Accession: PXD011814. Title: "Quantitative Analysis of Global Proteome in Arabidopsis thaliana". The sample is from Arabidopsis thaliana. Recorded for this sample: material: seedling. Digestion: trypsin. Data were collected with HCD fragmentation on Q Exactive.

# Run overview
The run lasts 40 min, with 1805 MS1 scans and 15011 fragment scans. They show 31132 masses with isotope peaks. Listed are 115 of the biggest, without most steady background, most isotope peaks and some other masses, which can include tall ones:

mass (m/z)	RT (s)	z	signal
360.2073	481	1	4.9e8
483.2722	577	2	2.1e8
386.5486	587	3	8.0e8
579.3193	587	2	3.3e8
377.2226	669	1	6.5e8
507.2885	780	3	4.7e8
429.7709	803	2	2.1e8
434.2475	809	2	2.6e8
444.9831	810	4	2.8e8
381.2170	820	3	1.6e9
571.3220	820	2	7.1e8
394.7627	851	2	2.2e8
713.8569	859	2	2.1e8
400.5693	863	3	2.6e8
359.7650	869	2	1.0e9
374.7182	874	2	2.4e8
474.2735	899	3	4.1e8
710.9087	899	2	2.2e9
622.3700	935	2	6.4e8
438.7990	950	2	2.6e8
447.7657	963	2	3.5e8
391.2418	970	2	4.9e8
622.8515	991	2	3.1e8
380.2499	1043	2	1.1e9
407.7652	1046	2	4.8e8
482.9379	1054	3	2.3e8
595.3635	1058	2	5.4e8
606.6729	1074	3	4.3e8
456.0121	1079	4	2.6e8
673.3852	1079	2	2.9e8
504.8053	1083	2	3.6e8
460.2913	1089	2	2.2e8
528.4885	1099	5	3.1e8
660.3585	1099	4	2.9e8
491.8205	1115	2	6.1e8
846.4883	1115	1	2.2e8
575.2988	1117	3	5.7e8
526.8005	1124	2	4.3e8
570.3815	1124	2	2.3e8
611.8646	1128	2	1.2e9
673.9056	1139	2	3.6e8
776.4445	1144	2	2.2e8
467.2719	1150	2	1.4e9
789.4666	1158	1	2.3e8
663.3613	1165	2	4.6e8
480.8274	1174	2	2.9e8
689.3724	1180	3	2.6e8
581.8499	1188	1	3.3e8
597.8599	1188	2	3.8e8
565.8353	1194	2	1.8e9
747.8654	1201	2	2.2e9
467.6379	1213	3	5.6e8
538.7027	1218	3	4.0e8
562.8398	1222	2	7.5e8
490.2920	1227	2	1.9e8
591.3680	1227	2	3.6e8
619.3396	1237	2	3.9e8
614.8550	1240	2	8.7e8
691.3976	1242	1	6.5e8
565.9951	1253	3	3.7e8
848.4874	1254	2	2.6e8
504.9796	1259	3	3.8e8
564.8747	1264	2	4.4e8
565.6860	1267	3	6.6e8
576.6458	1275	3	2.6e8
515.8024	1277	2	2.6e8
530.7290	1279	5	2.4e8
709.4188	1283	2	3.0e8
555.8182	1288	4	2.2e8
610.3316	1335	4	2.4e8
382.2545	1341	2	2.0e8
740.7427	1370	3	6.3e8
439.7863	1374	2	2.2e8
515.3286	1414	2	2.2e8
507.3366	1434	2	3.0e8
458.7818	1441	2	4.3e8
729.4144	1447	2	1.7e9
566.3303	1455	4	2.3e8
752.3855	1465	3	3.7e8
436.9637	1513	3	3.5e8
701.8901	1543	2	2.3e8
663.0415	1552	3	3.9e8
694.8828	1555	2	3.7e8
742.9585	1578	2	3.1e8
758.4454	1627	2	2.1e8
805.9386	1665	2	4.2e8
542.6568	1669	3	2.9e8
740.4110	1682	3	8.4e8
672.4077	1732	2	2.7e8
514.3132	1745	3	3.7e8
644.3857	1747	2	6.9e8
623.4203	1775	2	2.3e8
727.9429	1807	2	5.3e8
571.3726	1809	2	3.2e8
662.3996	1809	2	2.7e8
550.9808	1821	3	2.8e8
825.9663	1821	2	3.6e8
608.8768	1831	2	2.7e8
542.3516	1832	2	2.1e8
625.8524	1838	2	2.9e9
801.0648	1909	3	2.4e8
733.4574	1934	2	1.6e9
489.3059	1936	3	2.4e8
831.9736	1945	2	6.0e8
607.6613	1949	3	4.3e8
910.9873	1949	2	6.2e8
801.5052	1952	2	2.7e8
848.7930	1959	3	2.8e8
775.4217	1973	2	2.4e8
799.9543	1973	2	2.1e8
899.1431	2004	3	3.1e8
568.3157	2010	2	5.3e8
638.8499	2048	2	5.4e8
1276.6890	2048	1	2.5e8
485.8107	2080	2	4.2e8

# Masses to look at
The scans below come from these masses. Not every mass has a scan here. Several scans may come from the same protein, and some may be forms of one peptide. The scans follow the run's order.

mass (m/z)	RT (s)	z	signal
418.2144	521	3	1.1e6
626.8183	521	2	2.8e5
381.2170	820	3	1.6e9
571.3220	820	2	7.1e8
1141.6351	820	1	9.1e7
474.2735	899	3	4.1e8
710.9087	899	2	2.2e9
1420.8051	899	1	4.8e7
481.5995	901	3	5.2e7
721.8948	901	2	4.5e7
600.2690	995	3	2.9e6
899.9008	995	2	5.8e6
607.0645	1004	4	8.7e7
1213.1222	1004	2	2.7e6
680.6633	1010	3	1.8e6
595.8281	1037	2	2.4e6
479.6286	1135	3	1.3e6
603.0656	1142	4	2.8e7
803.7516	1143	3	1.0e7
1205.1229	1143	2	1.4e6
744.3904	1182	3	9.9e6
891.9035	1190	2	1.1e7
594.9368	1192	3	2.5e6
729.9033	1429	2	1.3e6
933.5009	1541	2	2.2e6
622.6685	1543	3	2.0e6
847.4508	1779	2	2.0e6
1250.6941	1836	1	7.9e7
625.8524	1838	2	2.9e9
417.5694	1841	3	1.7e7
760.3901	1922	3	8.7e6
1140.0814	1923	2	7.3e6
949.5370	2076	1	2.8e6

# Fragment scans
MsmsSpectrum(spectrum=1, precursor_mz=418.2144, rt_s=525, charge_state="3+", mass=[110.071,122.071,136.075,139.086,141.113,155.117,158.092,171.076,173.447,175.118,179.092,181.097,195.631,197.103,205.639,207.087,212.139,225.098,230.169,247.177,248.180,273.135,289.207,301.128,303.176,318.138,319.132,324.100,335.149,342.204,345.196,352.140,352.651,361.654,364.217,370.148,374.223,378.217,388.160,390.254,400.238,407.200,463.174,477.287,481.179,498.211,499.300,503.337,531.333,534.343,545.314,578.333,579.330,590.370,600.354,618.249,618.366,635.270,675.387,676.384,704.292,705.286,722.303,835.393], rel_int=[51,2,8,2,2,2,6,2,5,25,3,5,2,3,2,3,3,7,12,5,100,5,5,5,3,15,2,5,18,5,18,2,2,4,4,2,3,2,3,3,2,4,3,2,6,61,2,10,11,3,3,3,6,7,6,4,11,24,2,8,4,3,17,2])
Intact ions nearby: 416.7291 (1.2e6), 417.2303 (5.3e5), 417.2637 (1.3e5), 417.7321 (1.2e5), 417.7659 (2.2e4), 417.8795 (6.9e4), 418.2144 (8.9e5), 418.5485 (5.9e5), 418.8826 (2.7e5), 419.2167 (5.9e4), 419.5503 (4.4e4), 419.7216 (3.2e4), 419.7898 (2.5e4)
Candidate: (+229.16)-TSLSHYC(+57.02)R [99%]
Source protein: Ribulose bisphosphate carboxylase large chain (rbcL, O03042)
Assignments: 110.071: imm H, 136.075: imm Y, 158.092: y1-NH3+, 175.118: y1+, 197.103: int(SH-CO), 207.087: int(SH-H2O), 225.098: int(SH), 230.169: whole tag, 273.135: int(HY-CO), 301.128: int(HY), 318.138: y4++, 324.100: int(YC(+57.02)), 335.149: y2+, 352.651: y5-H2O++, 361.654: y5++, 370.148: int(SHY-H2O), 378.217: b5++, 388.160: int(SHY), 390.254: a2+, 400.238: b2-H2O+, 481.179: y3-NH3+, 498.211: y3+, 503.337: a3+, 531.333: b3+, 590.370: a4+, 600.354: b4-H2O+, 618.249: y4-NH3+, 618.366: b4+, 635.270: y4+, 704.292: y5-H2O+, 705.286: y5-NH3+, 722.303: y5+, 835.393: y6+

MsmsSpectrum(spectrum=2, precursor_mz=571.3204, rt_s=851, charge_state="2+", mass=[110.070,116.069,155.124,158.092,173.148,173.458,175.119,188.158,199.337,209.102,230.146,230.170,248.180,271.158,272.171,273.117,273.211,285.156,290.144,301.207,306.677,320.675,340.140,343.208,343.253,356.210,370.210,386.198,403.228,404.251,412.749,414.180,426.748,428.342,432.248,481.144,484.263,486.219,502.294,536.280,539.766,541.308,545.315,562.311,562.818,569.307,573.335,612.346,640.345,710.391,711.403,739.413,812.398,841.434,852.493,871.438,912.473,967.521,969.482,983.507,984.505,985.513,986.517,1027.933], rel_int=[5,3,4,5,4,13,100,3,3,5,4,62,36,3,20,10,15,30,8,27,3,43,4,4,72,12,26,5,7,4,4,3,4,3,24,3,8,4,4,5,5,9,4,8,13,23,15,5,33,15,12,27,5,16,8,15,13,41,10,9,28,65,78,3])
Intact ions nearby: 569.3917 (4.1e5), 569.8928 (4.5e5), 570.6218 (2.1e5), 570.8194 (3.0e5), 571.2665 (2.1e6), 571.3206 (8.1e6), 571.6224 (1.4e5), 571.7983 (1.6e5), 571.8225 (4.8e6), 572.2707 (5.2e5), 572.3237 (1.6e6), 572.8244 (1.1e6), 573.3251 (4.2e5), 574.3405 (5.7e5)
Candidate: (+229.16)-AMHAVIDR [99%]
Source protein: Ribulose bisphosphate carboxylase large chain (rbcL, O03042)
Assignments: 110.070: imm H, 158.092: y1-NH3+, 175.119: y1+, 209.102: int(HA), 230.170: whole tag, 273.117: y2-NH3+, 273.211: a1+, 290.144: y2+, 301.207: b1+, 320.675: b4++, 370.210: b5++, 386.198: y3-NH3+, 403.228: y3+, 404.251: a2+, 426.748: b6++, 432.248: b2+, 484.263: b7++, 502.294: y4+, 541.308: a3+, 562.311: parent-H2O++, 569.307: b3+, 573.335: y5+, 612.346: a4+, 640.345: b4+, 710.391: y6+, 739.413: b5+, 841.434: y7+, 852.493: b6+, 967.521: b7+

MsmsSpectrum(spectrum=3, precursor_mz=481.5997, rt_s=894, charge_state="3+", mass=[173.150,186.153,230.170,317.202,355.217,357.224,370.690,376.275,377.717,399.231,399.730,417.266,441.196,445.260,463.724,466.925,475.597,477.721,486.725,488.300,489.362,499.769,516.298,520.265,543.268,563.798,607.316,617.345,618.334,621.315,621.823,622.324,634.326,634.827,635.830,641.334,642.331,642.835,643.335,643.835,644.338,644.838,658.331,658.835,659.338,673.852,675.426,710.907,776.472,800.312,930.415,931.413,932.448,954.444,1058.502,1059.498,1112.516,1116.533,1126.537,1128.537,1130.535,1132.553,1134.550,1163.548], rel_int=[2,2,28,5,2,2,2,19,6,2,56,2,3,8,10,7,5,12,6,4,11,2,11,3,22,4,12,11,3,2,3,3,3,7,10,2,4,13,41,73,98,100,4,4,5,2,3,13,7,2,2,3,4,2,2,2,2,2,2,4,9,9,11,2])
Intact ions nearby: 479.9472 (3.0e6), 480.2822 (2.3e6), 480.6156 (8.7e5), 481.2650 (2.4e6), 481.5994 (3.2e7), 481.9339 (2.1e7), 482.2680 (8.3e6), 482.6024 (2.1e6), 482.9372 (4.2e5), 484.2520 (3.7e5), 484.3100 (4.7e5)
Candidate: (+229.16)-SQAETGEIK(+229.16), carrying a sodium ion in place of a proton (+21.982 Da) at an undetermined site [90%]
Source protein: Ribulose bisphosphate carboxylase large chain (rbcL, O03042)
Assignments: 230.170: whole tag, 317.202: b1+, 376.275: y1+, 399.730: y5++, 417.266: a2+, 445.260: b2+, 475.597: parent-H2O+++, 488.300: a3+, 489.362: y2+, 499.769: y7++, 516.298: b3+, 563.798: y8++

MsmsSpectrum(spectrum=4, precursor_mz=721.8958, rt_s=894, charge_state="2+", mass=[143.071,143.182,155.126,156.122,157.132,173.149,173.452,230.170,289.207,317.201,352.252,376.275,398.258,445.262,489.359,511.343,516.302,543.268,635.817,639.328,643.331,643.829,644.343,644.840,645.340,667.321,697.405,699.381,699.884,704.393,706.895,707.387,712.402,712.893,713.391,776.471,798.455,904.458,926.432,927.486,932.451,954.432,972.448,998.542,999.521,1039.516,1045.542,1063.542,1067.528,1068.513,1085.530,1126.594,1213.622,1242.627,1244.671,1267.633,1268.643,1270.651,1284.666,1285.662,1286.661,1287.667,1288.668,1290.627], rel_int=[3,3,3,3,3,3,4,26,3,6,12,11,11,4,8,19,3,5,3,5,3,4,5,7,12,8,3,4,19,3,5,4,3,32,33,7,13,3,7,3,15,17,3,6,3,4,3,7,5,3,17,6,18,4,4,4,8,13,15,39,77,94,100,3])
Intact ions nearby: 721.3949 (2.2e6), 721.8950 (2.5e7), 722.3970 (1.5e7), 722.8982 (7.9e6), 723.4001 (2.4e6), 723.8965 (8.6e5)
The same neutral mass as scan 3, at another charge and at about the same time. Recurring here: scan 3's b1+, b2+, b3+, y1+ and y2+.
Candidate: (+229.16)-SQAETGEIK(+229.16) with a sodium ion in place of a proton (+21.982 Da); the site is not settled [90%]
Source protein: Ribulose bisphosphate carboxylase large chain (rbcL, O03042)
Assignments: 230.170: whole tag, 289.207: a1+, 317.201: b1+, 376.275: y1+, 445.262: b2+, 489.359: y2+, 516.302: b3+, 645.340: b4+, 697.405: y4+, 712.893: parent-H2O++, 713.391: parent-NH3++, 798.455: y5+, 927.486: y6+, 954.432: b7+, 998.542: y7+, 1067.528: b8+, 1126.594: y8+

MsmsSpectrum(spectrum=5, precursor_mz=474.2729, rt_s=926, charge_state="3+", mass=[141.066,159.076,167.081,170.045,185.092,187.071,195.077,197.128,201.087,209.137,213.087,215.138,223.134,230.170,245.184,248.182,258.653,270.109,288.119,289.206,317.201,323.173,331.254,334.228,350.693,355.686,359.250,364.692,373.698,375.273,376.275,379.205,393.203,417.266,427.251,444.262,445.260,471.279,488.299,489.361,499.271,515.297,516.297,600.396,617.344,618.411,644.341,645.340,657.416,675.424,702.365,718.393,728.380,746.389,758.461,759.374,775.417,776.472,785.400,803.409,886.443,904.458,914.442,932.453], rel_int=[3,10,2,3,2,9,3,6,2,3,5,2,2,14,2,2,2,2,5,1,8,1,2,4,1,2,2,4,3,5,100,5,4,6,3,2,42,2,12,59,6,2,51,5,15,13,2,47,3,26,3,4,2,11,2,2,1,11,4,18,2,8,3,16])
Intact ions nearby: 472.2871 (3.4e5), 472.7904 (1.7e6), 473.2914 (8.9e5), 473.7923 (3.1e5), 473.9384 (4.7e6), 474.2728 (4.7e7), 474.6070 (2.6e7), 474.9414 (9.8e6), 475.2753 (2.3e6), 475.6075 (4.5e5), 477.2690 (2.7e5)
Against scan 4, the neutral mass is about 21.98 Da lighter. Recurring here: scan 4's b1+, b2+, b3+, b4+, y1+ and y2+. Moved by the same mass: scan 4's b7+ to 932.453, y4+ to 675.424, y5+ to 776.472.
Candidate: (+229.16)-SQAETGEIK(+229.16) [99%]
Source protein: Ribulose bisphosphate carboxylase large chain (rbcL, O03042)
Assignments: 141.066: int(TG-H2O), 159.076: int(TG), 187.071: int(GE), 201.087: int(AE), 230.170: whole tag, 245.184: y2++, 270.109: int(ETG-H2O), 288.119: int(ETG), 289.206: a1+, 317.201: b1+, 359.250: y1-NH3+, 376.275: y1+, 417.266: a2+, 427.251: b2-H2O+, 445.260: b2+, 488.299: a3+, 489.361: y2+, 499.271: b3-NH3+, 516.297: b3+, 600.396: y3-H2O+, 617.344: a4+, 645.340: b4+, 657.416: y4-H2O+, 675.424: y4+, 718.393: a5+, 728.380: b5-H2O+, 746.389: b5+, 758.461: y5-H2O+, 775.417: a6+, 776.472: y5+, 785.400: b6-H2O+, 803.409: b6+, 904.458: a7+, 914.442: b7-H2O+, 932.453: b7+

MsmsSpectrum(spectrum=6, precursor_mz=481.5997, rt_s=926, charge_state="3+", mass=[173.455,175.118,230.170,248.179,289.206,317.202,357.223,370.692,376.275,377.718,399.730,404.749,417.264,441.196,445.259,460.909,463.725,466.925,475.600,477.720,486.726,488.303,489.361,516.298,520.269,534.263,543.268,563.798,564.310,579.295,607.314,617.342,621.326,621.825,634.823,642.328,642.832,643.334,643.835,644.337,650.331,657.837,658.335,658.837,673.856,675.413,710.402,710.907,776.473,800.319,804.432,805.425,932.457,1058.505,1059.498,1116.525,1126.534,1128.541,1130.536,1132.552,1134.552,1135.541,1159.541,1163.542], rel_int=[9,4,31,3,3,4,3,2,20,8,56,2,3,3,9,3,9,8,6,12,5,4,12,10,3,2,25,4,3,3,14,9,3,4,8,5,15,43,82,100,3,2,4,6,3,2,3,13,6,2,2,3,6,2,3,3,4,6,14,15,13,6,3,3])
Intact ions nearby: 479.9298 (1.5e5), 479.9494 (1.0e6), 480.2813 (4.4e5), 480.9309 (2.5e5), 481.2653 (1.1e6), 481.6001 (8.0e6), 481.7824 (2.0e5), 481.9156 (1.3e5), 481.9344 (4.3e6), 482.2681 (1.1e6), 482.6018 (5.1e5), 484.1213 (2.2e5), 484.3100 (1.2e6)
The same precursor as scan 3. The peaks in common include scan 3's b1+, b2+, b3+, y1+, y2+, y5++ and y8++.
Candidate: (+229.16)-SQAETGEIK(+229.16) + a sodium ion in place of a proton (+21.982 Da) (site open) [90%]
Source protein: Ribulose bisphosphate carboxylase large chain (rbcL, O03042)
Assignments: 230.170: whole tag, 289.206: a1+, 317.202: b1+, 376.275: y1+, 399.730: y5++, 417.264: a2+, 445.259: b2+, 475.600: parent-H2O+++, 488.303: a3+, 489.361: y2+, 516.298: b3+, 563.798: y8++

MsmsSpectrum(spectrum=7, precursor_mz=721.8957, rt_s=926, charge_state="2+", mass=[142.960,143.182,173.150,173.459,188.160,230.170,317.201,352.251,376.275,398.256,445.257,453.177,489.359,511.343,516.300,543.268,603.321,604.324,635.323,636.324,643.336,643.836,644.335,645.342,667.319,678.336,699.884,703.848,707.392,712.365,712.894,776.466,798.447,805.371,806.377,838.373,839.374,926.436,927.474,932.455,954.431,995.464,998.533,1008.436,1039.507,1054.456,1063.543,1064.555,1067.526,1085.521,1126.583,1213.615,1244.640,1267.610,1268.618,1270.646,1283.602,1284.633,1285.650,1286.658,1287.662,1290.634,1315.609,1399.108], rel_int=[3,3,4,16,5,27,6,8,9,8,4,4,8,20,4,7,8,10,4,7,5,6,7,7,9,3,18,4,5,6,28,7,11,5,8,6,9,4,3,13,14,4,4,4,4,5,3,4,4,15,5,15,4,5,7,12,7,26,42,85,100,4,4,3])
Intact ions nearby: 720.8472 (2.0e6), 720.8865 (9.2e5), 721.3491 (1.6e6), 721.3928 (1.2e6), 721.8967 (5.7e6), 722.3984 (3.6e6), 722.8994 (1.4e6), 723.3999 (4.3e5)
Candidate: (+229.16)-SQAETGEIK(+229.16) plus a sodium ion in place of a proton (+21.982 Da), site not determined [40%]
Source protein: Ribulose bisphosphate carboxylase large chain (rbcL, O03042), if the peptide is right
Assignments: 230.170: whole tag, 317.201: b1+, 376.275: y1+, 445.257: b2+, 489.359: y2+, 516.300: b3+, 645.342: b4+, 712.894: parent-H2O++, 798.447: y5+, 926.436: a7+, 954.431: b7+, 998.533: y7+, 1067.526: b8+, 1126.583: y8+

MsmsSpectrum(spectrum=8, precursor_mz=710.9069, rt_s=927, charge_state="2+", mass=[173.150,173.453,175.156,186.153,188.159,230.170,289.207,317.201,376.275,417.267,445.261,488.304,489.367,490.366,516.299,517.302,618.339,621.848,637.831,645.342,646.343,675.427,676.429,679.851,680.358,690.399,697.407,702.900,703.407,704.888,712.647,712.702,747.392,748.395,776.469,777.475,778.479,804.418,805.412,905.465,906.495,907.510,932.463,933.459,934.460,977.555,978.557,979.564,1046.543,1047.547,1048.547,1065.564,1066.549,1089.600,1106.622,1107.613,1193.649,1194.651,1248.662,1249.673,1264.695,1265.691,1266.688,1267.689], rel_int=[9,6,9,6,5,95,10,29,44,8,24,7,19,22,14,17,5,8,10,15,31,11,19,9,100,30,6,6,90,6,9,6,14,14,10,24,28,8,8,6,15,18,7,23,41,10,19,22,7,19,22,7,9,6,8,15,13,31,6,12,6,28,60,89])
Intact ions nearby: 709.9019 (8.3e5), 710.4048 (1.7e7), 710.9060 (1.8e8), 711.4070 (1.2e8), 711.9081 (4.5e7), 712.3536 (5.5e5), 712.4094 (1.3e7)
Same neutral mass as scan 5, in a different charge state and at about the same time. Shared peaks include scan 5's b2+, b3+, b4+, b7+, y1+, y2+, y4+ and y5+.
Candidate: (+229.16)-SQAETGEIK(+229.16) [99%]
Source protein: Ribulose bisphosphate carboxylase large chain (rbcL, O03042)
Assignments: 230.170: whole tag, 289.207: a1+, 317.201: b1+, 376.275: y1+, 417.267: a2+, 445.261: b2+, 488.304: a3+, 489.367: y2+, 516.299: b3+, 645.342: b4+, 675.427: y4+, 776.469: y5+, 932.463: b7+

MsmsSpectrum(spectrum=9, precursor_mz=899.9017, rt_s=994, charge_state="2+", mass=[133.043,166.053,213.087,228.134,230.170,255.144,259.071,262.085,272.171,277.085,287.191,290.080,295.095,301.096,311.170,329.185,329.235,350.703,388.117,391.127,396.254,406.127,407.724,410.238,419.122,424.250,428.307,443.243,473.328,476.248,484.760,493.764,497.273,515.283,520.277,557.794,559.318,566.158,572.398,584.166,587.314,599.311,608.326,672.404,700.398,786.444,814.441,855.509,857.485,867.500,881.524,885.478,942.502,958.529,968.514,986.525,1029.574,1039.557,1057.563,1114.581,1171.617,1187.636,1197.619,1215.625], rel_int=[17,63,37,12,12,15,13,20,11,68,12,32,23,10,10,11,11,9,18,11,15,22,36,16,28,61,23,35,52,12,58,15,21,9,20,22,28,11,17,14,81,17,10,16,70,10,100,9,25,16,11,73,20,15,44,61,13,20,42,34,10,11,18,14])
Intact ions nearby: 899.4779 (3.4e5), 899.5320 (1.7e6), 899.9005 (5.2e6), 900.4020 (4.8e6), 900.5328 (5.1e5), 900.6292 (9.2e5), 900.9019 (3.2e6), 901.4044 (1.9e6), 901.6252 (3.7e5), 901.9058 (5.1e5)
Candidate: (+229.16)-GHYLNATAGTC(+57.02)EEM(+15.99) [99%]
Source protein: Ribulose bisphosphate carboxylase large chain (rbcL, O03042) (or a close relative)
Assignments: 133.043: imm C(cam), 166.053: y1+, 228.134: int(LN), 230.170: whole tag, 262.085: int(TC(+57.02)), 277.085: y2-H2O+, 287.191: b1+, 290.080: int(C(+57.02)E), 295.095: y2+, 391.127: int(TC(+57.02)E), 396.254: a2+, 406.127: y3-H2O+, 419.122: int(C(+57.02)EE), 424.250: b2+, 484.760: b7-H2O++, 493.764: b7++, 520.277: b8-H2O++, 557.794: b9++, 559.318: a3+, 566.158: y4-H2O+, 584.166: y4+, 587.314: b3+, 599.311: b10-H2O++, 672.404: a4+, 700.398: b4+, 786.444: a5+, 814.441: b5+, 857.485: a6+, 885.478: b6+, 958.529: a7+, 968.514: b7-H2O+, 986.525: b7+, 1029.574: a8+, 1039.557: b8-H2O+, 1057.563: b8+, 1114.581: b9+, 1187.636: a10+, 1197.619: b10-H2O+, 1215.625: b10+

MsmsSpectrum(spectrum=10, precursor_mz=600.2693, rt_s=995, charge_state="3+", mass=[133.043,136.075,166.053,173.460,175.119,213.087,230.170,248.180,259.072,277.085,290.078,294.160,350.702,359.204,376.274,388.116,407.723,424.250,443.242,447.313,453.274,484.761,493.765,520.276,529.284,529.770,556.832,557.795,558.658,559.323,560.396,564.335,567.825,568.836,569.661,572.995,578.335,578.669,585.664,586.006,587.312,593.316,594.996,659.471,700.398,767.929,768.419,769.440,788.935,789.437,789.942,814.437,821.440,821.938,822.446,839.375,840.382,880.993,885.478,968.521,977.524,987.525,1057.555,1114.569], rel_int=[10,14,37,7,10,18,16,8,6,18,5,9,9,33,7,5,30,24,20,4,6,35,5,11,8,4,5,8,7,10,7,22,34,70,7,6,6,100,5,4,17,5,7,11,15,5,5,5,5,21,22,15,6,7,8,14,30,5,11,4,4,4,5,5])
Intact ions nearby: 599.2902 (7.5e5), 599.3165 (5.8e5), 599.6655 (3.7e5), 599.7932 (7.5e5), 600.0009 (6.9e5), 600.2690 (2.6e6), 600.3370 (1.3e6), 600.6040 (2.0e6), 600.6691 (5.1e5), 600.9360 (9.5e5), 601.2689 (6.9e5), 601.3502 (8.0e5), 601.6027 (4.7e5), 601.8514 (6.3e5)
The same neutral mass as scan 9, at another charge and at about the same time. Shared peaks include that scan's b3+, b4+, b5+, b6+, b7++, b8+, b9++ and y1+.
Candidate: (+229.16)-GHYLNATAGTC(+57.02)EEM(+15.99) [99%]
Source protein: Ribulose bisphosphate carboxylase large chain (rbcL, O03042) (or a close relative)
Assignments: 133.043: imm C(cam), 136.075: imm Y, 166.053: y1+, 230.170: whole tag, 277.085: y2-H2O+, 294.160: b3++, 350.702: b4++, 407.723: b5++, 424.250: b2+, 443.242: b6++, 484.761: b7-H2O++, 493.765: b7++, 520.276: b8-H2O++, 529.284: b8++, 557.795: b9++, 559.323: a3+, 587.312: b3+, 700.398: b4+, 814.437: b5+, 885.478: b6+, 968.521: b7-H2O+, 1057.555: b8+

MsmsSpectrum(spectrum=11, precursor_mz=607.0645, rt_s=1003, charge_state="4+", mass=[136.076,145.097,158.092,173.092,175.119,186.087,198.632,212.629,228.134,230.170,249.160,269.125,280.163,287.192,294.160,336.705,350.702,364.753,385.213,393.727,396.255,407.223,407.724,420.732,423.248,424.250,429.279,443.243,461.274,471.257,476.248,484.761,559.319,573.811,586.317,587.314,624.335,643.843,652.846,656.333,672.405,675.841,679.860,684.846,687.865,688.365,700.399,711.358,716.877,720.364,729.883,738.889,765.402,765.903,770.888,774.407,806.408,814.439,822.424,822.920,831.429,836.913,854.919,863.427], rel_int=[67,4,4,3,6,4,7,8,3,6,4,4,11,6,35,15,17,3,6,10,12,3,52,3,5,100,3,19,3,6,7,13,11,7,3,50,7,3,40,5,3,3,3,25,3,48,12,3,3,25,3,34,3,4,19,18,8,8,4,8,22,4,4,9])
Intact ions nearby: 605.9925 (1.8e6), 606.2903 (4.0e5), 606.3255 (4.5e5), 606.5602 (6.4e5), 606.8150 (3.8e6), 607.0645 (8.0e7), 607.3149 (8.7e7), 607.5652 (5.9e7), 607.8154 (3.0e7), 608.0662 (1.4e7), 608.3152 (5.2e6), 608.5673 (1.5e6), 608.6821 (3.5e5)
Candidate: (+229.16)-GHYLNATAGTC(+57.02)EEM(+15.99)IK(+229.16)R [50%] or (+229.16)-GHYLNATAGTC(+57.02)EEM(+15.99)LK(+229.16)R [50%]
I/L variants: identical fragment masses.
Source protein: Ribulose bisphosphate carboxylase large chain (rbcL, O03042) (or a close relative)
Assignments (best match): 136.076: imm Y, 145.097: int(AT-CO), 158.092: y1-NH3+, 173.092: int(AT), 175.119: y1+, 186.087: int(NA), 212.629: b2++, 228.134: int(LN), 230.170: whole tag, 287.192: b1+, 294.160: b3++, 350.702: b4++, 396.255: a2+, 407.724: b5++, 424.250: b2+, 443.243: b6++, 461.274: y5++, 484.761: b7-H2O++, 559.319: a3+, 587.314: b3+, 624.335: y8-CH4SO++, 652.846: y9-CH4SO++, 656.333: y8++, 672.405: a4+, 675.841: y9-H2O++, 684.846: y9++, 688.365: y10-CH4SO++, 700.399: b4+, 711.358: y10-H2O++, 720.364: y10++, 738.889: y11-CH4SO++, 770.888: y11++, 774.407: y12-CH4SO++, 806.408: y12++, 814.439: b5+, 831.429: y13-CH4SO++, 854.919: y13-NH3++, 863.427: y13++

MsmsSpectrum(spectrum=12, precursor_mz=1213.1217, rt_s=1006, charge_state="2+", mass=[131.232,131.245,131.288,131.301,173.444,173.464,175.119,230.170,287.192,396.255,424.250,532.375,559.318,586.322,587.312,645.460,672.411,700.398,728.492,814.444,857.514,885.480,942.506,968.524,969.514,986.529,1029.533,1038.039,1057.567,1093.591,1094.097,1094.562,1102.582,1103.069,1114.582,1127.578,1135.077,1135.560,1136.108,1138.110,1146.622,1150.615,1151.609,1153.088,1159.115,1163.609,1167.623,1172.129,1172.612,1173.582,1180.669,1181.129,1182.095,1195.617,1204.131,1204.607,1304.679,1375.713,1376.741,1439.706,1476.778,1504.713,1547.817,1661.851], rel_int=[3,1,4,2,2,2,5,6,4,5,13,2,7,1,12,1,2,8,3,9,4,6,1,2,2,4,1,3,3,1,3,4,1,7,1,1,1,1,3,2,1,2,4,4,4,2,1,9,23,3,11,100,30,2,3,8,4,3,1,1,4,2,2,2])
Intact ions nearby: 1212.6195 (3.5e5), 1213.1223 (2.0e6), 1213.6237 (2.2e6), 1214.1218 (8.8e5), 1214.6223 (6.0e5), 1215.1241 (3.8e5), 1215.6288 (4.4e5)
Candidate: (+229.16)-GHYLNATAGTC(+57.02)EEM(+15.99)IK(+229.16)R [50%] or (+229.16)-GHYLNATAGTC(+57.02)EEM(+15.99)LK(+229.16)R [50%]
I/L variants: identical fragment masses.
Source protein: Ribulose bisphosphate carboxylase large chain (rbcL, O03042) (or a close relative)
Assignments (best match): 175.119: y1+, 230.170: whole tag, 287.192: b1+, 396.255: a2+, 424.250: b2+, 532.375: y2+, 559.318: a3+, 587.312: b3+, 645.460: y3+, 700.398: b4+, 814.444: b5+, 885.480: b6+, 968.524: b7-H2O+, 986.529: b7+, 1057.567: b8+, 1114.582: b9+, 1181.129: parent-CH4SO++, 1204.131: parent-H2O++, 1204.607: parent-NH3++, 1304.679: y9-CH4SO+, 1375.713: y10-CH4SO+, 1439.706: y10+, 1504.713: b12+, 1661.851: y13-CH4SO+

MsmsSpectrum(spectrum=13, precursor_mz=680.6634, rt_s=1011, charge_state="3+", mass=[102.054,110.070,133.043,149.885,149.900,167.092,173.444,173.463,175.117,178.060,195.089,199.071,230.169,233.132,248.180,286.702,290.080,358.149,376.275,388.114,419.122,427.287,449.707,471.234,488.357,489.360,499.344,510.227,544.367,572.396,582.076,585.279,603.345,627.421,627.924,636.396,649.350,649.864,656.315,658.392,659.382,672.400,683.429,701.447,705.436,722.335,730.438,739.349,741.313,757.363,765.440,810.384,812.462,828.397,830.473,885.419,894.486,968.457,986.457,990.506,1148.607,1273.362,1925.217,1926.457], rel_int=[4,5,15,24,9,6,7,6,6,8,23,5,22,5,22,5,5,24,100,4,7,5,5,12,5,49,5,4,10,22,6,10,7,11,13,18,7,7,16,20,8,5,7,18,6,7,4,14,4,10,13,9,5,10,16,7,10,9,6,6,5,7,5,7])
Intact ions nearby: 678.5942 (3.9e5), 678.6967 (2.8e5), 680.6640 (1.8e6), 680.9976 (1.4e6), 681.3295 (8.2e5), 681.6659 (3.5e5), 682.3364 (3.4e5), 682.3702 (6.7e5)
Candidate: GHYLNATAGTC(+57.02)EEM(+15.99)IK(+229.16) [50%] or GHYLNATAGTC(+57.02)EEM(+15.99)LK(+229.16) [50%]
I/L variants: identical fragment masses.
Source protein: Ribulose bisphosphate carboxylase large chain (rbcL, O03042) (or a close relative)
Assignments (best match): 102.054: imm E, 110.070: imm H, 133.043: imm C(cam), 167.092: a2+, 195.089: b2+, 230.169: whole tag, 290.080: int(C(+57.02)E), 358.149: b3+, 376.275: y1+, 419.122: int(C(+57.02)EE), 471.234: b4+, 489.360: y2+, 572.396: y3-CH4SO+, 585.279: b5+, 636.396: y3+, 656.315: b6+, 739.349: b7-H2O+, 757.363: b7+, 765.440: y4+, 810.384: b8-H2O+, 828.397: b8+, 885.419: b9+, 894.486: y5+, 968.457: b10-H2O+, 986.457: b10+, 990.506: y6-CH4SO+

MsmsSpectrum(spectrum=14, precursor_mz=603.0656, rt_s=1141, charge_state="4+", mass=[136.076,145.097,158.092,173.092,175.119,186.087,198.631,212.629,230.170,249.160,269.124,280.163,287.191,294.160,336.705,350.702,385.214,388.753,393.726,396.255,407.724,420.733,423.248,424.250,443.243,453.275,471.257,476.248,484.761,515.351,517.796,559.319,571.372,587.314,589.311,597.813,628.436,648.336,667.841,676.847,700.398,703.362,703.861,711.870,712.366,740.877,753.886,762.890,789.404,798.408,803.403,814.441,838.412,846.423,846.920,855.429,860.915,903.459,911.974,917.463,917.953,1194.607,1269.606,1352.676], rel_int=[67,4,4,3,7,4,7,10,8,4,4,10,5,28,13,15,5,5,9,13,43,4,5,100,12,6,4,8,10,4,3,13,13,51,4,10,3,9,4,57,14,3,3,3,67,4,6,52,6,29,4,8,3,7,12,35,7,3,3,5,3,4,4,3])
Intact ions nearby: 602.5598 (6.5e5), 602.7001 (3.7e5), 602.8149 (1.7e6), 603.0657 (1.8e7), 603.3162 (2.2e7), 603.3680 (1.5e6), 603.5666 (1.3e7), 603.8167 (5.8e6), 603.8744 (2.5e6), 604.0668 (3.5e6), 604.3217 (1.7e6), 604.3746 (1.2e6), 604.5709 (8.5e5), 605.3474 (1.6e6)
Candidate: (+229.16)-GHYLNATAGTC(+57.02)EEMIK(+229.16)R [50%] or (+229.16)-GHYLNATAGTC(+57.02)EEMLK(+229.16)R [50%]
I/L variants: identical fragment masses.
Source protein: Ribulose bisphosphate carboxylase large chain (rbcL, O03042) (or a close relative)
Assignments (best match): 136.076: imm Y, 145.097: int(AT-CO), 158.092: y1-NH3+, 173.092: int(AT), 175.119: y1+, 186.087: int(NA), 212.629: b2++, 230.170: whole tag, 287.191: b1+, 294.160: b3++, 350.702: b4++, 388.753: y4++, 396.255: a2+, 407.724: b5++, 424.250: b2+, 443.243: b6++, 453.275: y5++, 484.761: b7-H2O++, 515.351: y2-NH3+, 517.796: y6++, 559.319: a3+, 587.314: b3+, 597.813: y7++, 628.436: y3-NH3+, 648.336: y8++, 667.841: y9-H2O++, 676.847: y9++, 700.398: b4+, 703.362: y10-H2O++, 703.861: y10-H2O++ iso1, 712.366: y10++, 753.886: y11-H2O++, 762.890: y11++, 789.404: y12-H2O++, 798.408: y12++, 814.441: b5+, 846.423: y13-H2O++, 846.920: y13-NH3++, 855.429: y13++, 903.459: y14-NH3++, 911.974: y14++, 1194.607: y7+, 1352.676: y9+

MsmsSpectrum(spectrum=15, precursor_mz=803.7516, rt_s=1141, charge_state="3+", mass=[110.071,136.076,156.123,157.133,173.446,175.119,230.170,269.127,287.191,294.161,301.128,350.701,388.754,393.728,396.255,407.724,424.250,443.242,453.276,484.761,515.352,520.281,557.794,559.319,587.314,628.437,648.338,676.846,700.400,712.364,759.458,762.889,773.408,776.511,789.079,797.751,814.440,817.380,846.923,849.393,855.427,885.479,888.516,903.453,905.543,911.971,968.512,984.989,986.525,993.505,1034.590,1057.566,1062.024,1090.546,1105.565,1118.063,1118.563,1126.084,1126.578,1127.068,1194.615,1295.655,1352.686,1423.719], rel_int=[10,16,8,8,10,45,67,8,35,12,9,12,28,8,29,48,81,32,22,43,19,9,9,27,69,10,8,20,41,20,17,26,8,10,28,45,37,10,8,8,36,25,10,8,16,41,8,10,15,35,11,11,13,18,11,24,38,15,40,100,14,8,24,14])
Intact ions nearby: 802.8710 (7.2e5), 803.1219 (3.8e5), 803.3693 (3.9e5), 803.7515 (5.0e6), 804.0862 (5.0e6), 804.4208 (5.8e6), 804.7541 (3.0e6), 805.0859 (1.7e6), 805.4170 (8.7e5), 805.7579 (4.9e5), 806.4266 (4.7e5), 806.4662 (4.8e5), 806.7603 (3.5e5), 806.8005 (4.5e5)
Candidate: (+229.16)-GHYLNATAGTC(+57.02)EEMIK(+229.16)R [50%] or (+229.16)-GHYLNATAGTC(+57.02)EEMLK(+229.16)R [50%]
I/L variants: identical fragment masses.
Source protein: Ribulose bisphosphate carboxylase large chain (rbcL, O03042) (or a close relative)
Assignments (best match): 110.071: imm H, 136.076: imm Y, 175.119: y1+, 230.170: whole tag, 287.191: b1+, 294.161: b3++, 301.128: int(HY), 350.701: b4++, 388.754: y4++, 396.255: a2+, 407.724: b5++, 424.250: b2+, 443.242: b6++, 453.276: y5++, 484.761: b7-H2O++, 515.352: y2-NH3+, 520.281: b8-H2O++, 557.794: b9++, 559.319: a3+, 587.314: b3+, 628.437: y3-NH3+, 648.338: y8++, 676.846: y9++, 700.400: b4+, 712.364: y10++, 762.889: y11++, 797.751: parent-H2O+++, 814.440: b5+, 817.380: b13++, 846.923: y13-NH3++, 855.427: y13++, 885.479: b6+, 888.516: y5-NH3+, 903.453: y14-NH3++, 905.543: y5+, 911.971: y14++, 968.512: b7-H2O+, 984.989: y15-NH3++, 986.525: b7+, 993.505: y15++, 1034.590: y6+, 1057.566: b8+, 1062.024: y16++, 1118.063: b16++, 1118.563: b16++ iso1, 1194.615: y7+, 1295.655: y8+, 1352.686: y9+, 1423.719: y10+

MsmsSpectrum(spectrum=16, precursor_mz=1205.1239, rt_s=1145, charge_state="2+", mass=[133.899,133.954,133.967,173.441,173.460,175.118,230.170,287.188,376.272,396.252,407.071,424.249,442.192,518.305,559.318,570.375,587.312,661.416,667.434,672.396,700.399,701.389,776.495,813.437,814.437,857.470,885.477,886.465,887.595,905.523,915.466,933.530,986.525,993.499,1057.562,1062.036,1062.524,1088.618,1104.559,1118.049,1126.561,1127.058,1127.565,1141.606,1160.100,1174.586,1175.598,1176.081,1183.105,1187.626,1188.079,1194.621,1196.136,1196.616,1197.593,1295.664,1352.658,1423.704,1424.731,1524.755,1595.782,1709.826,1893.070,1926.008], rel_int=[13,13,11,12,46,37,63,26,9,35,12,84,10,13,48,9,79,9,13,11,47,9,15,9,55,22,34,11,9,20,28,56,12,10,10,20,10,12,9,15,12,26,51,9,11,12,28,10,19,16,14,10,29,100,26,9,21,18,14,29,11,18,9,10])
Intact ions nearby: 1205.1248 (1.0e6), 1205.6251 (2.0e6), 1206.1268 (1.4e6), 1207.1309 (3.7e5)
Candidate: (+229.16)-GHYLNATAGTC(+57.02)EEMIK(+229.16)R [50%] or (+229.16)-GHYLNATAGTC(+57.02)EEMLK(+229.16)R [50%]
I/L variants: identical fragment masses.
Source protein: Ribulose bisphosphate carboxylase large chain (rbcL, O03042) (or a close relative)
Assignments (best match): 175.118: y1+, 230.170: whole tag, 287.188: b1+, 396.252: a2+, 424.249: b2+, 559.318: a3+, 587.312: b3+, 672.396: a4+, 700.399: b4+, 776.495: y4+, 814.437: b5+, 885.477: b6+, 986.525: b7+, 993.499: y15++, 1057.562: b8+, 1062.036: y16++, 1118.049: b16++, 1194.621: y7+, 1196.136: parent-H2O++, 1196.616: parent-NH3++, 1295.664: y8+, 1423.704: y10+, 1524.755: y11+, 1595.782: y12+, 1709.826: y13+

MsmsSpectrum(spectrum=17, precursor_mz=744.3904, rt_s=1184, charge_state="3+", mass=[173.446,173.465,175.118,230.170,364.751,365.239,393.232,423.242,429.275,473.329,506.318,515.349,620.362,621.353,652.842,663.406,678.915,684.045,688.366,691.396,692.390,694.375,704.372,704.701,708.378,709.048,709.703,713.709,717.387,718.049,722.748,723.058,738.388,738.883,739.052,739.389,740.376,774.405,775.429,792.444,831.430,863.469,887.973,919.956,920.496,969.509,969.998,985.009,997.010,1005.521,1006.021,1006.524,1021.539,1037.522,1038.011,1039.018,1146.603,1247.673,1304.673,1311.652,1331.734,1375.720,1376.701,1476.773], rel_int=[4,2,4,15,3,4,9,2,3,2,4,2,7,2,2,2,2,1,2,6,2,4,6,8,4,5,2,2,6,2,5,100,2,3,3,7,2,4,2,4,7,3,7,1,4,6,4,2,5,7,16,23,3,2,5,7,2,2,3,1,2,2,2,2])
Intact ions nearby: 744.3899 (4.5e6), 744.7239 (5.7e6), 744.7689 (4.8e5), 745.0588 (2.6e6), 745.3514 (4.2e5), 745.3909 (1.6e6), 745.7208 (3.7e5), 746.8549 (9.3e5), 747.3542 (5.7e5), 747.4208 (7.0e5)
Candidate: (+229.16)-YLNATAGTC(+57.02)EEM(+15.99)IK(+229.16)R [50%] or (+229.16)-YLNATAGTC(+57.02)EEM(+15.99)LK(+229.16)R [50%]
I/L variants: identical fragment masses.
Source protein: Ribulose bisphosphate carboxylase large chain (rbcL, O03042) (or a close relative)
Assignments (best match): 175.118: y1+, 230.170: whole tag, 365.239: a1+, 393.232: b1+, 506.318: b2+, 515.349: y2-NH3+, 620.362: b3+, 691.396: b4+, 723.058: parent-CH4SO+++, 738.388: parent-H2O+++, 775.429: b5-NH3+, 792.444: b5+, 863.469: b6+, 919.956: y14++, 920.496: b7+, 1021.539: b8+, 1146.603: y7-CH4SO+, 1304.673: y9-CH4SO+, 1311.652: y8+, 1375.720: y10-CH4SO+

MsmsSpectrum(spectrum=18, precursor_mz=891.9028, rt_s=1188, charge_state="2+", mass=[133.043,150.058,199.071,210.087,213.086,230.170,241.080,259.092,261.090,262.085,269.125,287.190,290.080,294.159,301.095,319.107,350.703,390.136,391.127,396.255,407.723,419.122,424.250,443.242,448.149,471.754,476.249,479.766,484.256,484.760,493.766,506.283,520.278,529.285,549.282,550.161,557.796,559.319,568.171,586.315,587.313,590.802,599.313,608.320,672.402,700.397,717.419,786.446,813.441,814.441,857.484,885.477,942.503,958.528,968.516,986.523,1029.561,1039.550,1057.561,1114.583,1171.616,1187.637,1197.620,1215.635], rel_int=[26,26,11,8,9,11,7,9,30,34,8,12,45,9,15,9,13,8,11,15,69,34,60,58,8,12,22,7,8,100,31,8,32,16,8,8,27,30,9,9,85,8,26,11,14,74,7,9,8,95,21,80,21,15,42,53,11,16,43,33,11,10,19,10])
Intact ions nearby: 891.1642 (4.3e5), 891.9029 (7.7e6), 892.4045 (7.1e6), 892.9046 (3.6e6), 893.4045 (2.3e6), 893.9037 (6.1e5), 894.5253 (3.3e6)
Compared with scan 10, the neutral mass is about 16.00 Da lighter. Shared peaks include scan 10's b3+, b4+, b5+, b6+, b7++, b8+, b8++ and b9++. Moved by the same mass: that scan's y1+ to 150.058.
Candidate: (+229.16)-GHYLNATAGTC(+57.02)EEM [99%]
Source protein: Ribulose bisphosphate carboxylase large chain (rbcL, O03042) (or a close relative)
Assignments: 133.043: imm C(cam), 150.058: y1+, 230.170: whole tag, 241.080: int(EE-H2O), 259.092: int(EE), 261.090: y2-H2O+, 262.085: int(TC(+57.02)), 287.190: b1+, 290.080: int(C(+57.02)E), 301.095: int(GTC(+57.02)-H2O), 319.107: int(GTC(+57.02)), 390.136: y3-H2O+, 391.127: int(TC(+57.02)E), 396.255: a2+, 419.122: int(C(+57.02)EE), 424.250: b2+, 448.149: int(GTC(+57.02)E), 484.760: b7-H2O++, 493.766: b7++, 520.278: b8-H2O++, 529.285: b8++, 549.282: b9-NH3++, 550.161: y4-H2O+, 557.796: b9++, 559.319: a3+, 568.171: y4+, 587.313: b3+, 599.313: b10-H2O++, 608.320: b10++, 672.402: a4+, 700.397: b4+, 786.446: a5+, 814.441: b5+, 857.484: a6+, 885.477: b6+, 958.528: a7+, 968.516: b7-H2O+, 986.523: b7+, 1029.561: a8+, 1039.550: b8-H2O+, 1057.561: b8+, 1114.583: b9+, 1187.637: a10+, 1197.620: b10-H2O+, 1215.635: b10+

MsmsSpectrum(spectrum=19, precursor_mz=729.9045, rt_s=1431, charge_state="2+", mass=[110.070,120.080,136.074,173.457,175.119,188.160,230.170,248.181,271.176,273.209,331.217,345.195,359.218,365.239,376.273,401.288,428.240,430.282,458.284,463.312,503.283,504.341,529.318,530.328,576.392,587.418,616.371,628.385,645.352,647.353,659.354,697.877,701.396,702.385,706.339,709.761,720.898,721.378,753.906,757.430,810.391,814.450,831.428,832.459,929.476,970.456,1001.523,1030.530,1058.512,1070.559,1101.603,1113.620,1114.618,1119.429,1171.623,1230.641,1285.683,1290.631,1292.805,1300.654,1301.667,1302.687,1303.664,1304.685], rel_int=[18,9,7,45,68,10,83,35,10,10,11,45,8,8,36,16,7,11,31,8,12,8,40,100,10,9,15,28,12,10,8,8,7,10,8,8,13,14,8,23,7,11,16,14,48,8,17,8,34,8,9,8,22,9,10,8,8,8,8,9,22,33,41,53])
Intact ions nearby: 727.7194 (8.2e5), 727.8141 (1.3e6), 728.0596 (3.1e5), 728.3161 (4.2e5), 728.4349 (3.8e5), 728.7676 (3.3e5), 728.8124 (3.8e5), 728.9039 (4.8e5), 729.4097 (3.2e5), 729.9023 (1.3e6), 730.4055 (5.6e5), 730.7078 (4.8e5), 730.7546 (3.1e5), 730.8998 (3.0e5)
Candidate: (+229.16)-DLATQGNEIIR [90%]
Source protein: a variant or close relative of Ribulose bisphosphate carboxylase large chain (rbcL, O03042)
Assignments: 175.119: y1+, 230.170: whole tag, 271.176: y2-NH3+, 345.195: b1+, 401.288: y3+, 430.282: a2+, 458.284: b2+, 529.318: b3+, 530.328: y4+, 701.396: y6+, 720.898: parent-H2O++, 929.476: b7+, 1001.523: y9+, 1030.530: a8+, 1058.512: b8+, 1114.618: y10+, 1171.623: b9+

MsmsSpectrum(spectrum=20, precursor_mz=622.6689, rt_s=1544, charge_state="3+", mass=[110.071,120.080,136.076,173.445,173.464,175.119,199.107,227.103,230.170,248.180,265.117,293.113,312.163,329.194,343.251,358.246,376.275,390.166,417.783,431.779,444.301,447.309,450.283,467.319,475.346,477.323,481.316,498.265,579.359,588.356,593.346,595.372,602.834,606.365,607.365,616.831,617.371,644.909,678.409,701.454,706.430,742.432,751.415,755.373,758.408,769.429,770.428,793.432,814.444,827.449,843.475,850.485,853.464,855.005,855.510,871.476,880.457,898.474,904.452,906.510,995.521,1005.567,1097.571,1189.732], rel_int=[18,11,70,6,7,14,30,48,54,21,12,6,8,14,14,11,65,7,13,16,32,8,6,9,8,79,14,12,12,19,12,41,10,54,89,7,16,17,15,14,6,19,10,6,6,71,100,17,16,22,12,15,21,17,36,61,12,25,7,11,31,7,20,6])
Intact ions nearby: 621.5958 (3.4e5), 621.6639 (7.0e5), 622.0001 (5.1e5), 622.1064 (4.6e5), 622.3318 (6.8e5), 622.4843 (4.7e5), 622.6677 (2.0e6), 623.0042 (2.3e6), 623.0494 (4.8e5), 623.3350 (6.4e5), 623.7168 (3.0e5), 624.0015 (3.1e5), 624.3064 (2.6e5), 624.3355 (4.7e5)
Candidate: (+229.16)-LTYYTPEYETK(+229.16) [99%]
Source protein: Ribulose bisphosphate carboxylase large chain (rbcL, O03042)
Assignments: 136.076: imm Y, 199.107: int(TP), 227.103: int(PE), 230.170: whole tag, 265.117: int(TY), 293.113: int(EY), 343.251: b1+, 376.275: y1+, 390.166: int(PEY), 444.301: b2+, 477.323: y2+, 498.265: y6++, 588.356: y3-H2O+, 606.365: y3+, 607.365: b3+, 742.432: a4+, 751.415: y4-H2O+, 769.429: y4+, 770.428: b4+, 843.475: a5+, 853.464: b5-H2O+, 871.476: b5+, 880.457: y5-H2O+, 898.474: y5+, 995.521: y6+, 1097.571: b7+
Likely interfering peptide: (+229.16)-K(+229.16)QFVIDVLHPGR [z=3] - 175.119: y1+, 329.194: y3+, 793.432: y7+, 906.510: y8+, 1189.732: b6+

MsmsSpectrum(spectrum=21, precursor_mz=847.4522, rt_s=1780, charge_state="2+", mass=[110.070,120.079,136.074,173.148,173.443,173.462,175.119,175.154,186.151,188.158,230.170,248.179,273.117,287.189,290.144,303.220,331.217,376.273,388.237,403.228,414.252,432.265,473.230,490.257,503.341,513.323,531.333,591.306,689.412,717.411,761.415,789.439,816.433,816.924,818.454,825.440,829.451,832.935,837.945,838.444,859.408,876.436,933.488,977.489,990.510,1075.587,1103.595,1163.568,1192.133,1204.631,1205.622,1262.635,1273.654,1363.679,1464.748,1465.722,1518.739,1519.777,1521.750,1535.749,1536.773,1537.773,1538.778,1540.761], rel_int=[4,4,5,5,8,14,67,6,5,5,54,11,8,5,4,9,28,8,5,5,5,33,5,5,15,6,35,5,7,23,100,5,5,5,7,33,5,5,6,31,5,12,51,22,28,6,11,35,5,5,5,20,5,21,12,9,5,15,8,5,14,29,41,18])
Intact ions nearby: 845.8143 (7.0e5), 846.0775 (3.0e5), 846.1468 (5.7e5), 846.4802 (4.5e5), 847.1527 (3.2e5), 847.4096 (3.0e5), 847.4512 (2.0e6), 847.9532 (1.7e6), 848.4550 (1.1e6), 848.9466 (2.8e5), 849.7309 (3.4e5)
Candidate: (+229.16)-TTVWTDGLTSLDR [99%]
Source protein: Ribulose bisphosphate carboxylase large chain (rbcL, O03042)
Assignments: 175.119: y1+, 230.170: whole tag, 273.117: y2-NH3+, 290.144: y2+, 303.220: a1+, 331.217: b1+, 403.228: y3+, 414.252: b2-H2O+, 432.265: b2+, 473.230: y4-NH3+, 490.257: y4+, 503.341: a3+, 513.323: b3-H2O+, 531.333: b3+, 591.306: y5+, 689.412: a4+, 717.411: b4+, 761.415: y7+, 818.454: b5+, 838.444: parent-H2O++, 859.408: y8-NH3+, 876.436: y8+, 933.488: b6+, 977.489: y9+, 990.510: b7+, 1103.595: b8+, 1163.568: y10+, 1204.631: b9+, 1262.635: y11+, 1273.654: b10-H2O+, 1363.679: y12+, 1519.777: b12+

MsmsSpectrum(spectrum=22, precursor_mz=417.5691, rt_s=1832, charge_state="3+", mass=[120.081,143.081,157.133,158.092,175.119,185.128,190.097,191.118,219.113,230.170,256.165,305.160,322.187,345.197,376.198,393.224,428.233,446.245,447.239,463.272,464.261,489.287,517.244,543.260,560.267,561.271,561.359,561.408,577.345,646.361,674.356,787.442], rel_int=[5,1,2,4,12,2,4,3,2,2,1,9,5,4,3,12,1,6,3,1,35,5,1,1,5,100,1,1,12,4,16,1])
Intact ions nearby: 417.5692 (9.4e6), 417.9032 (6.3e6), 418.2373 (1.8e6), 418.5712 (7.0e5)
Candidate: (+229.16)-DTDILAAFR [99%]
Source protein: Ribulose bisphosphate carboxylase large chain (rbcL, O03042)
Assignments: 120.081: imm F, 143.081: int(AA), 157.133: int(LA-CO), 158.092: y1-NH3+, 175.119: y1+, 185.128: int(LA), 191.118: int(AF-CO), 219.113: int(AF), 230.170: whole tag, 256.165: int(LAA), 305.160: y2-NH3+, 322.187: y2+, 345.197: b1+, 376.198: y3-NH3+, 393.224: y3+, 428.233: b2-H2O+, 446.245: b2+, 447.239: y4-NH3+, 464.261: y4+, 543.260: b3-H2O+, 561.271: b3+, 577.345: y5+, 646.361: a4+, 674.356: b4+, 787.442: b5+

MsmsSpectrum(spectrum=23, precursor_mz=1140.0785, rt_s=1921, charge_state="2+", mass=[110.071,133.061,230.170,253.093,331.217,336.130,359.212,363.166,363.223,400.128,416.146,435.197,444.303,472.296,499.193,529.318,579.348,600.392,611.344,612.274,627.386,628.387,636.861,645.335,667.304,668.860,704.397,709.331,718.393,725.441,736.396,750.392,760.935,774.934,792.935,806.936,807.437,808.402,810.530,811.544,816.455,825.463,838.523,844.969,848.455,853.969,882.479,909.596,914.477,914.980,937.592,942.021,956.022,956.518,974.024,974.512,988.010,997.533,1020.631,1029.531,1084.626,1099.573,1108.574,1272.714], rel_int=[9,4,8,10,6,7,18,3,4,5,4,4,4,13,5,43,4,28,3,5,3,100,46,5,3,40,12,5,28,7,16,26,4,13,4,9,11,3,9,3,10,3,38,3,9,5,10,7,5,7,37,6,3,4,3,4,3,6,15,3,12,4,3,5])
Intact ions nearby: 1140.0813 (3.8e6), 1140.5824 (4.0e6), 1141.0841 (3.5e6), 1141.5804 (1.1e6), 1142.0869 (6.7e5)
Candidate: (+229.16)-ELGVPIVM(+15.99)HDYLTGGFTAN [99%]
Source protein: Ribulose bisphosphate carboxylase large chain (rbcL, O03042)
Assignments: 110.071: imm H, 133.061: y1+, 230.170: whole tag, 253.093: int(HD), 331.217: a1+, 359.212: b1+, 363.166: int(TGGF), 400.128: int(M(+15.99)HD), 444.303: a2+, 472.296: b2+, 529.318: b3+, 600.392: a4+, 611.344: b9++, 628.387: b4+, 667.304: y7+, 668.860: b10++, 709.331: int(PIVM(+15.99)HD), 725.441: b5+, 750.392: b11++, 806.936: b12++, 807.437: b12++ iso1, 810.530: a6+, 838.523: b6+, 848.455: b13-H2O++, 909.596: a7+, 914.477: b15++, 914.980: b15++ iso1, 937.592: b7+, 988.010: b16++, 1020.631: b8-CH4SO+, 1029.531: b17-H2O++, 1084.626: b8+, 1272.714: b10-CH4SO+

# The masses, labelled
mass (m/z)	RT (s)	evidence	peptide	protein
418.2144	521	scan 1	(+229.16)-TSLSHYC(+57.02)R	rbcL
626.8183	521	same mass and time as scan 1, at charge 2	(+229.16)-TSLSHYC(+57.02)R	rbcL
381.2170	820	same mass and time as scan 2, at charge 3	(+229.16)-AMHAVIDR	rbcL
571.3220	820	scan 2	(+229.16)-AMHAVIDR	rbcL
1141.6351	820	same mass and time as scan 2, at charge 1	(+229.16)-AMHAVIDR	rbcL
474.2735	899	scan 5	(+229.16)-SQAETGEIK(+229.16)	rbcL
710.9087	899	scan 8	(+229.16)-SQAETGEIK(+229.16)	rbcL
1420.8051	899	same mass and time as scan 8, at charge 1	(+229.16)-SQAETGEIK(+229.16)	rbcL
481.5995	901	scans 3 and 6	(+229.16)-SQAETGEIK(+229.16) + a sodium ion in place of a proton (+21.982 Da) (site open)	rbcL
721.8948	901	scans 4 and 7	(+229.16)-SQAETGEIK(+229.16) + a sodium ion in place of a proton (+21.982 Da) (site open)	rbcL
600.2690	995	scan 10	(+229.16)-GHYLNATAGTC(+57.02)EEM(+15.99)	rbcL (or a close relative)
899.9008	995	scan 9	(+229.16)-GHYLNATAGTC(+57.02)EEM(+15.99)	rbcL (or a close relative)
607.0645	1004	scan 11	(+229.16)-GHYLNATAGTC(+57.02)EEM(+15.99)IK(+229.16)R (I or L uncertain)	rbcL (or a close relative)
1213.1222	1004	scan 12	(+229.16)-GHYLNATAGTC(+57.02)EEM(+15.99)IK(+229.16)R (I or L uncertain)	rbcL (or a close relative)
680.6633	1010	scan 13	GHYLNATAGTC(+57.02)EEM(+15.99)IK(+229.16) (I or L uncertain)	rbcL (or a close relative)
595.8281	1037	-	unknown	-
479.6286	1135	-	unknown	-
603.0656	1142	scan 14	(+229.16)-GHYLNATAGTC(+57.02)EEMIK(+229.16)R (I or L uncertain)	rbcL (or a close relative)
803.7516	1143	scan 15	(+229.16)-GHYLNATAGTC(+57.02)EEMIK(+229.16)R (I or L uncertain)	rbcL (or a close relative)
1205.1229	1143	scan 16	(+229.16)-GHYLNATAGTC(+57.02)EEMIK(+229.16)R (I or L uncertain)	rbcL (or a close relative)
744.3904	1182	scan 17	(+229.16)-YLNATAGTC(+57.02)EEM(+15.99)IK(+229.16)R (I or L uncertain)	rbcL (or a close relative)
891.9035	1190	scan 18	(+229.16)-GHYLNATAGTC(+57.02)EEM	rbcL (or a close relative)
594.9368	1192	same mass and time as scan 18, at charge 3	(+229.16)-GHYLNATAGTC(+57.02)EEM	rbcL (or a close relative)
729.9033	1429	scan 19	(+229.16)-DLATQGNEIIR	a variant or close relative of rbcL
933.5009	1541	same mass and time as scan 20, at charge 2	(+229.16)-LTYYTPEYETK(+229.16)	rbcL
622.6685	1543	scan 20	(+229.16)-LTYYTPEYETK(+229.16)	rbcL
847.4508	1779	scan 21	(+229.16)-TTVWTDGLTSLDR	rbcL
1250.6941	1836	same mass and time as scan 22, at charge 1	(+229.16)-DTDILAAFR	rbcL
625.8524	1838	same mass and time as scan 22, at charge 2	(+229.16)-DTDILAAFR	rbcL
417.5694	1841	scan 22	(+229.16)-DTDILAAFR	rbcL
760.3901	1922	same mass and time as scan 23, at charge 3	(+229.16)-ELGVPIVM(+15.99)HDYLTGGFTAN	rbcL
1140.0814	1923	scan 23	(+229.16)-ELGVPIVM(+15.99)HDYLTGGFTAN	rbcL
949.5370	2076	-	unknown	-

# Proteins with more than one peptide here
- Scans 1, 2, 3, 4, 5, 6, 8, 9, 10, 11, 12, 13, 14, 15, 16, 17, 18, 19, 20, 21, 22 and 23: 12 peptides of Ribulose bisphosphate carboxylase large chain (rbcL, O03042) or of its close relatives. Scan 7 may belong here too.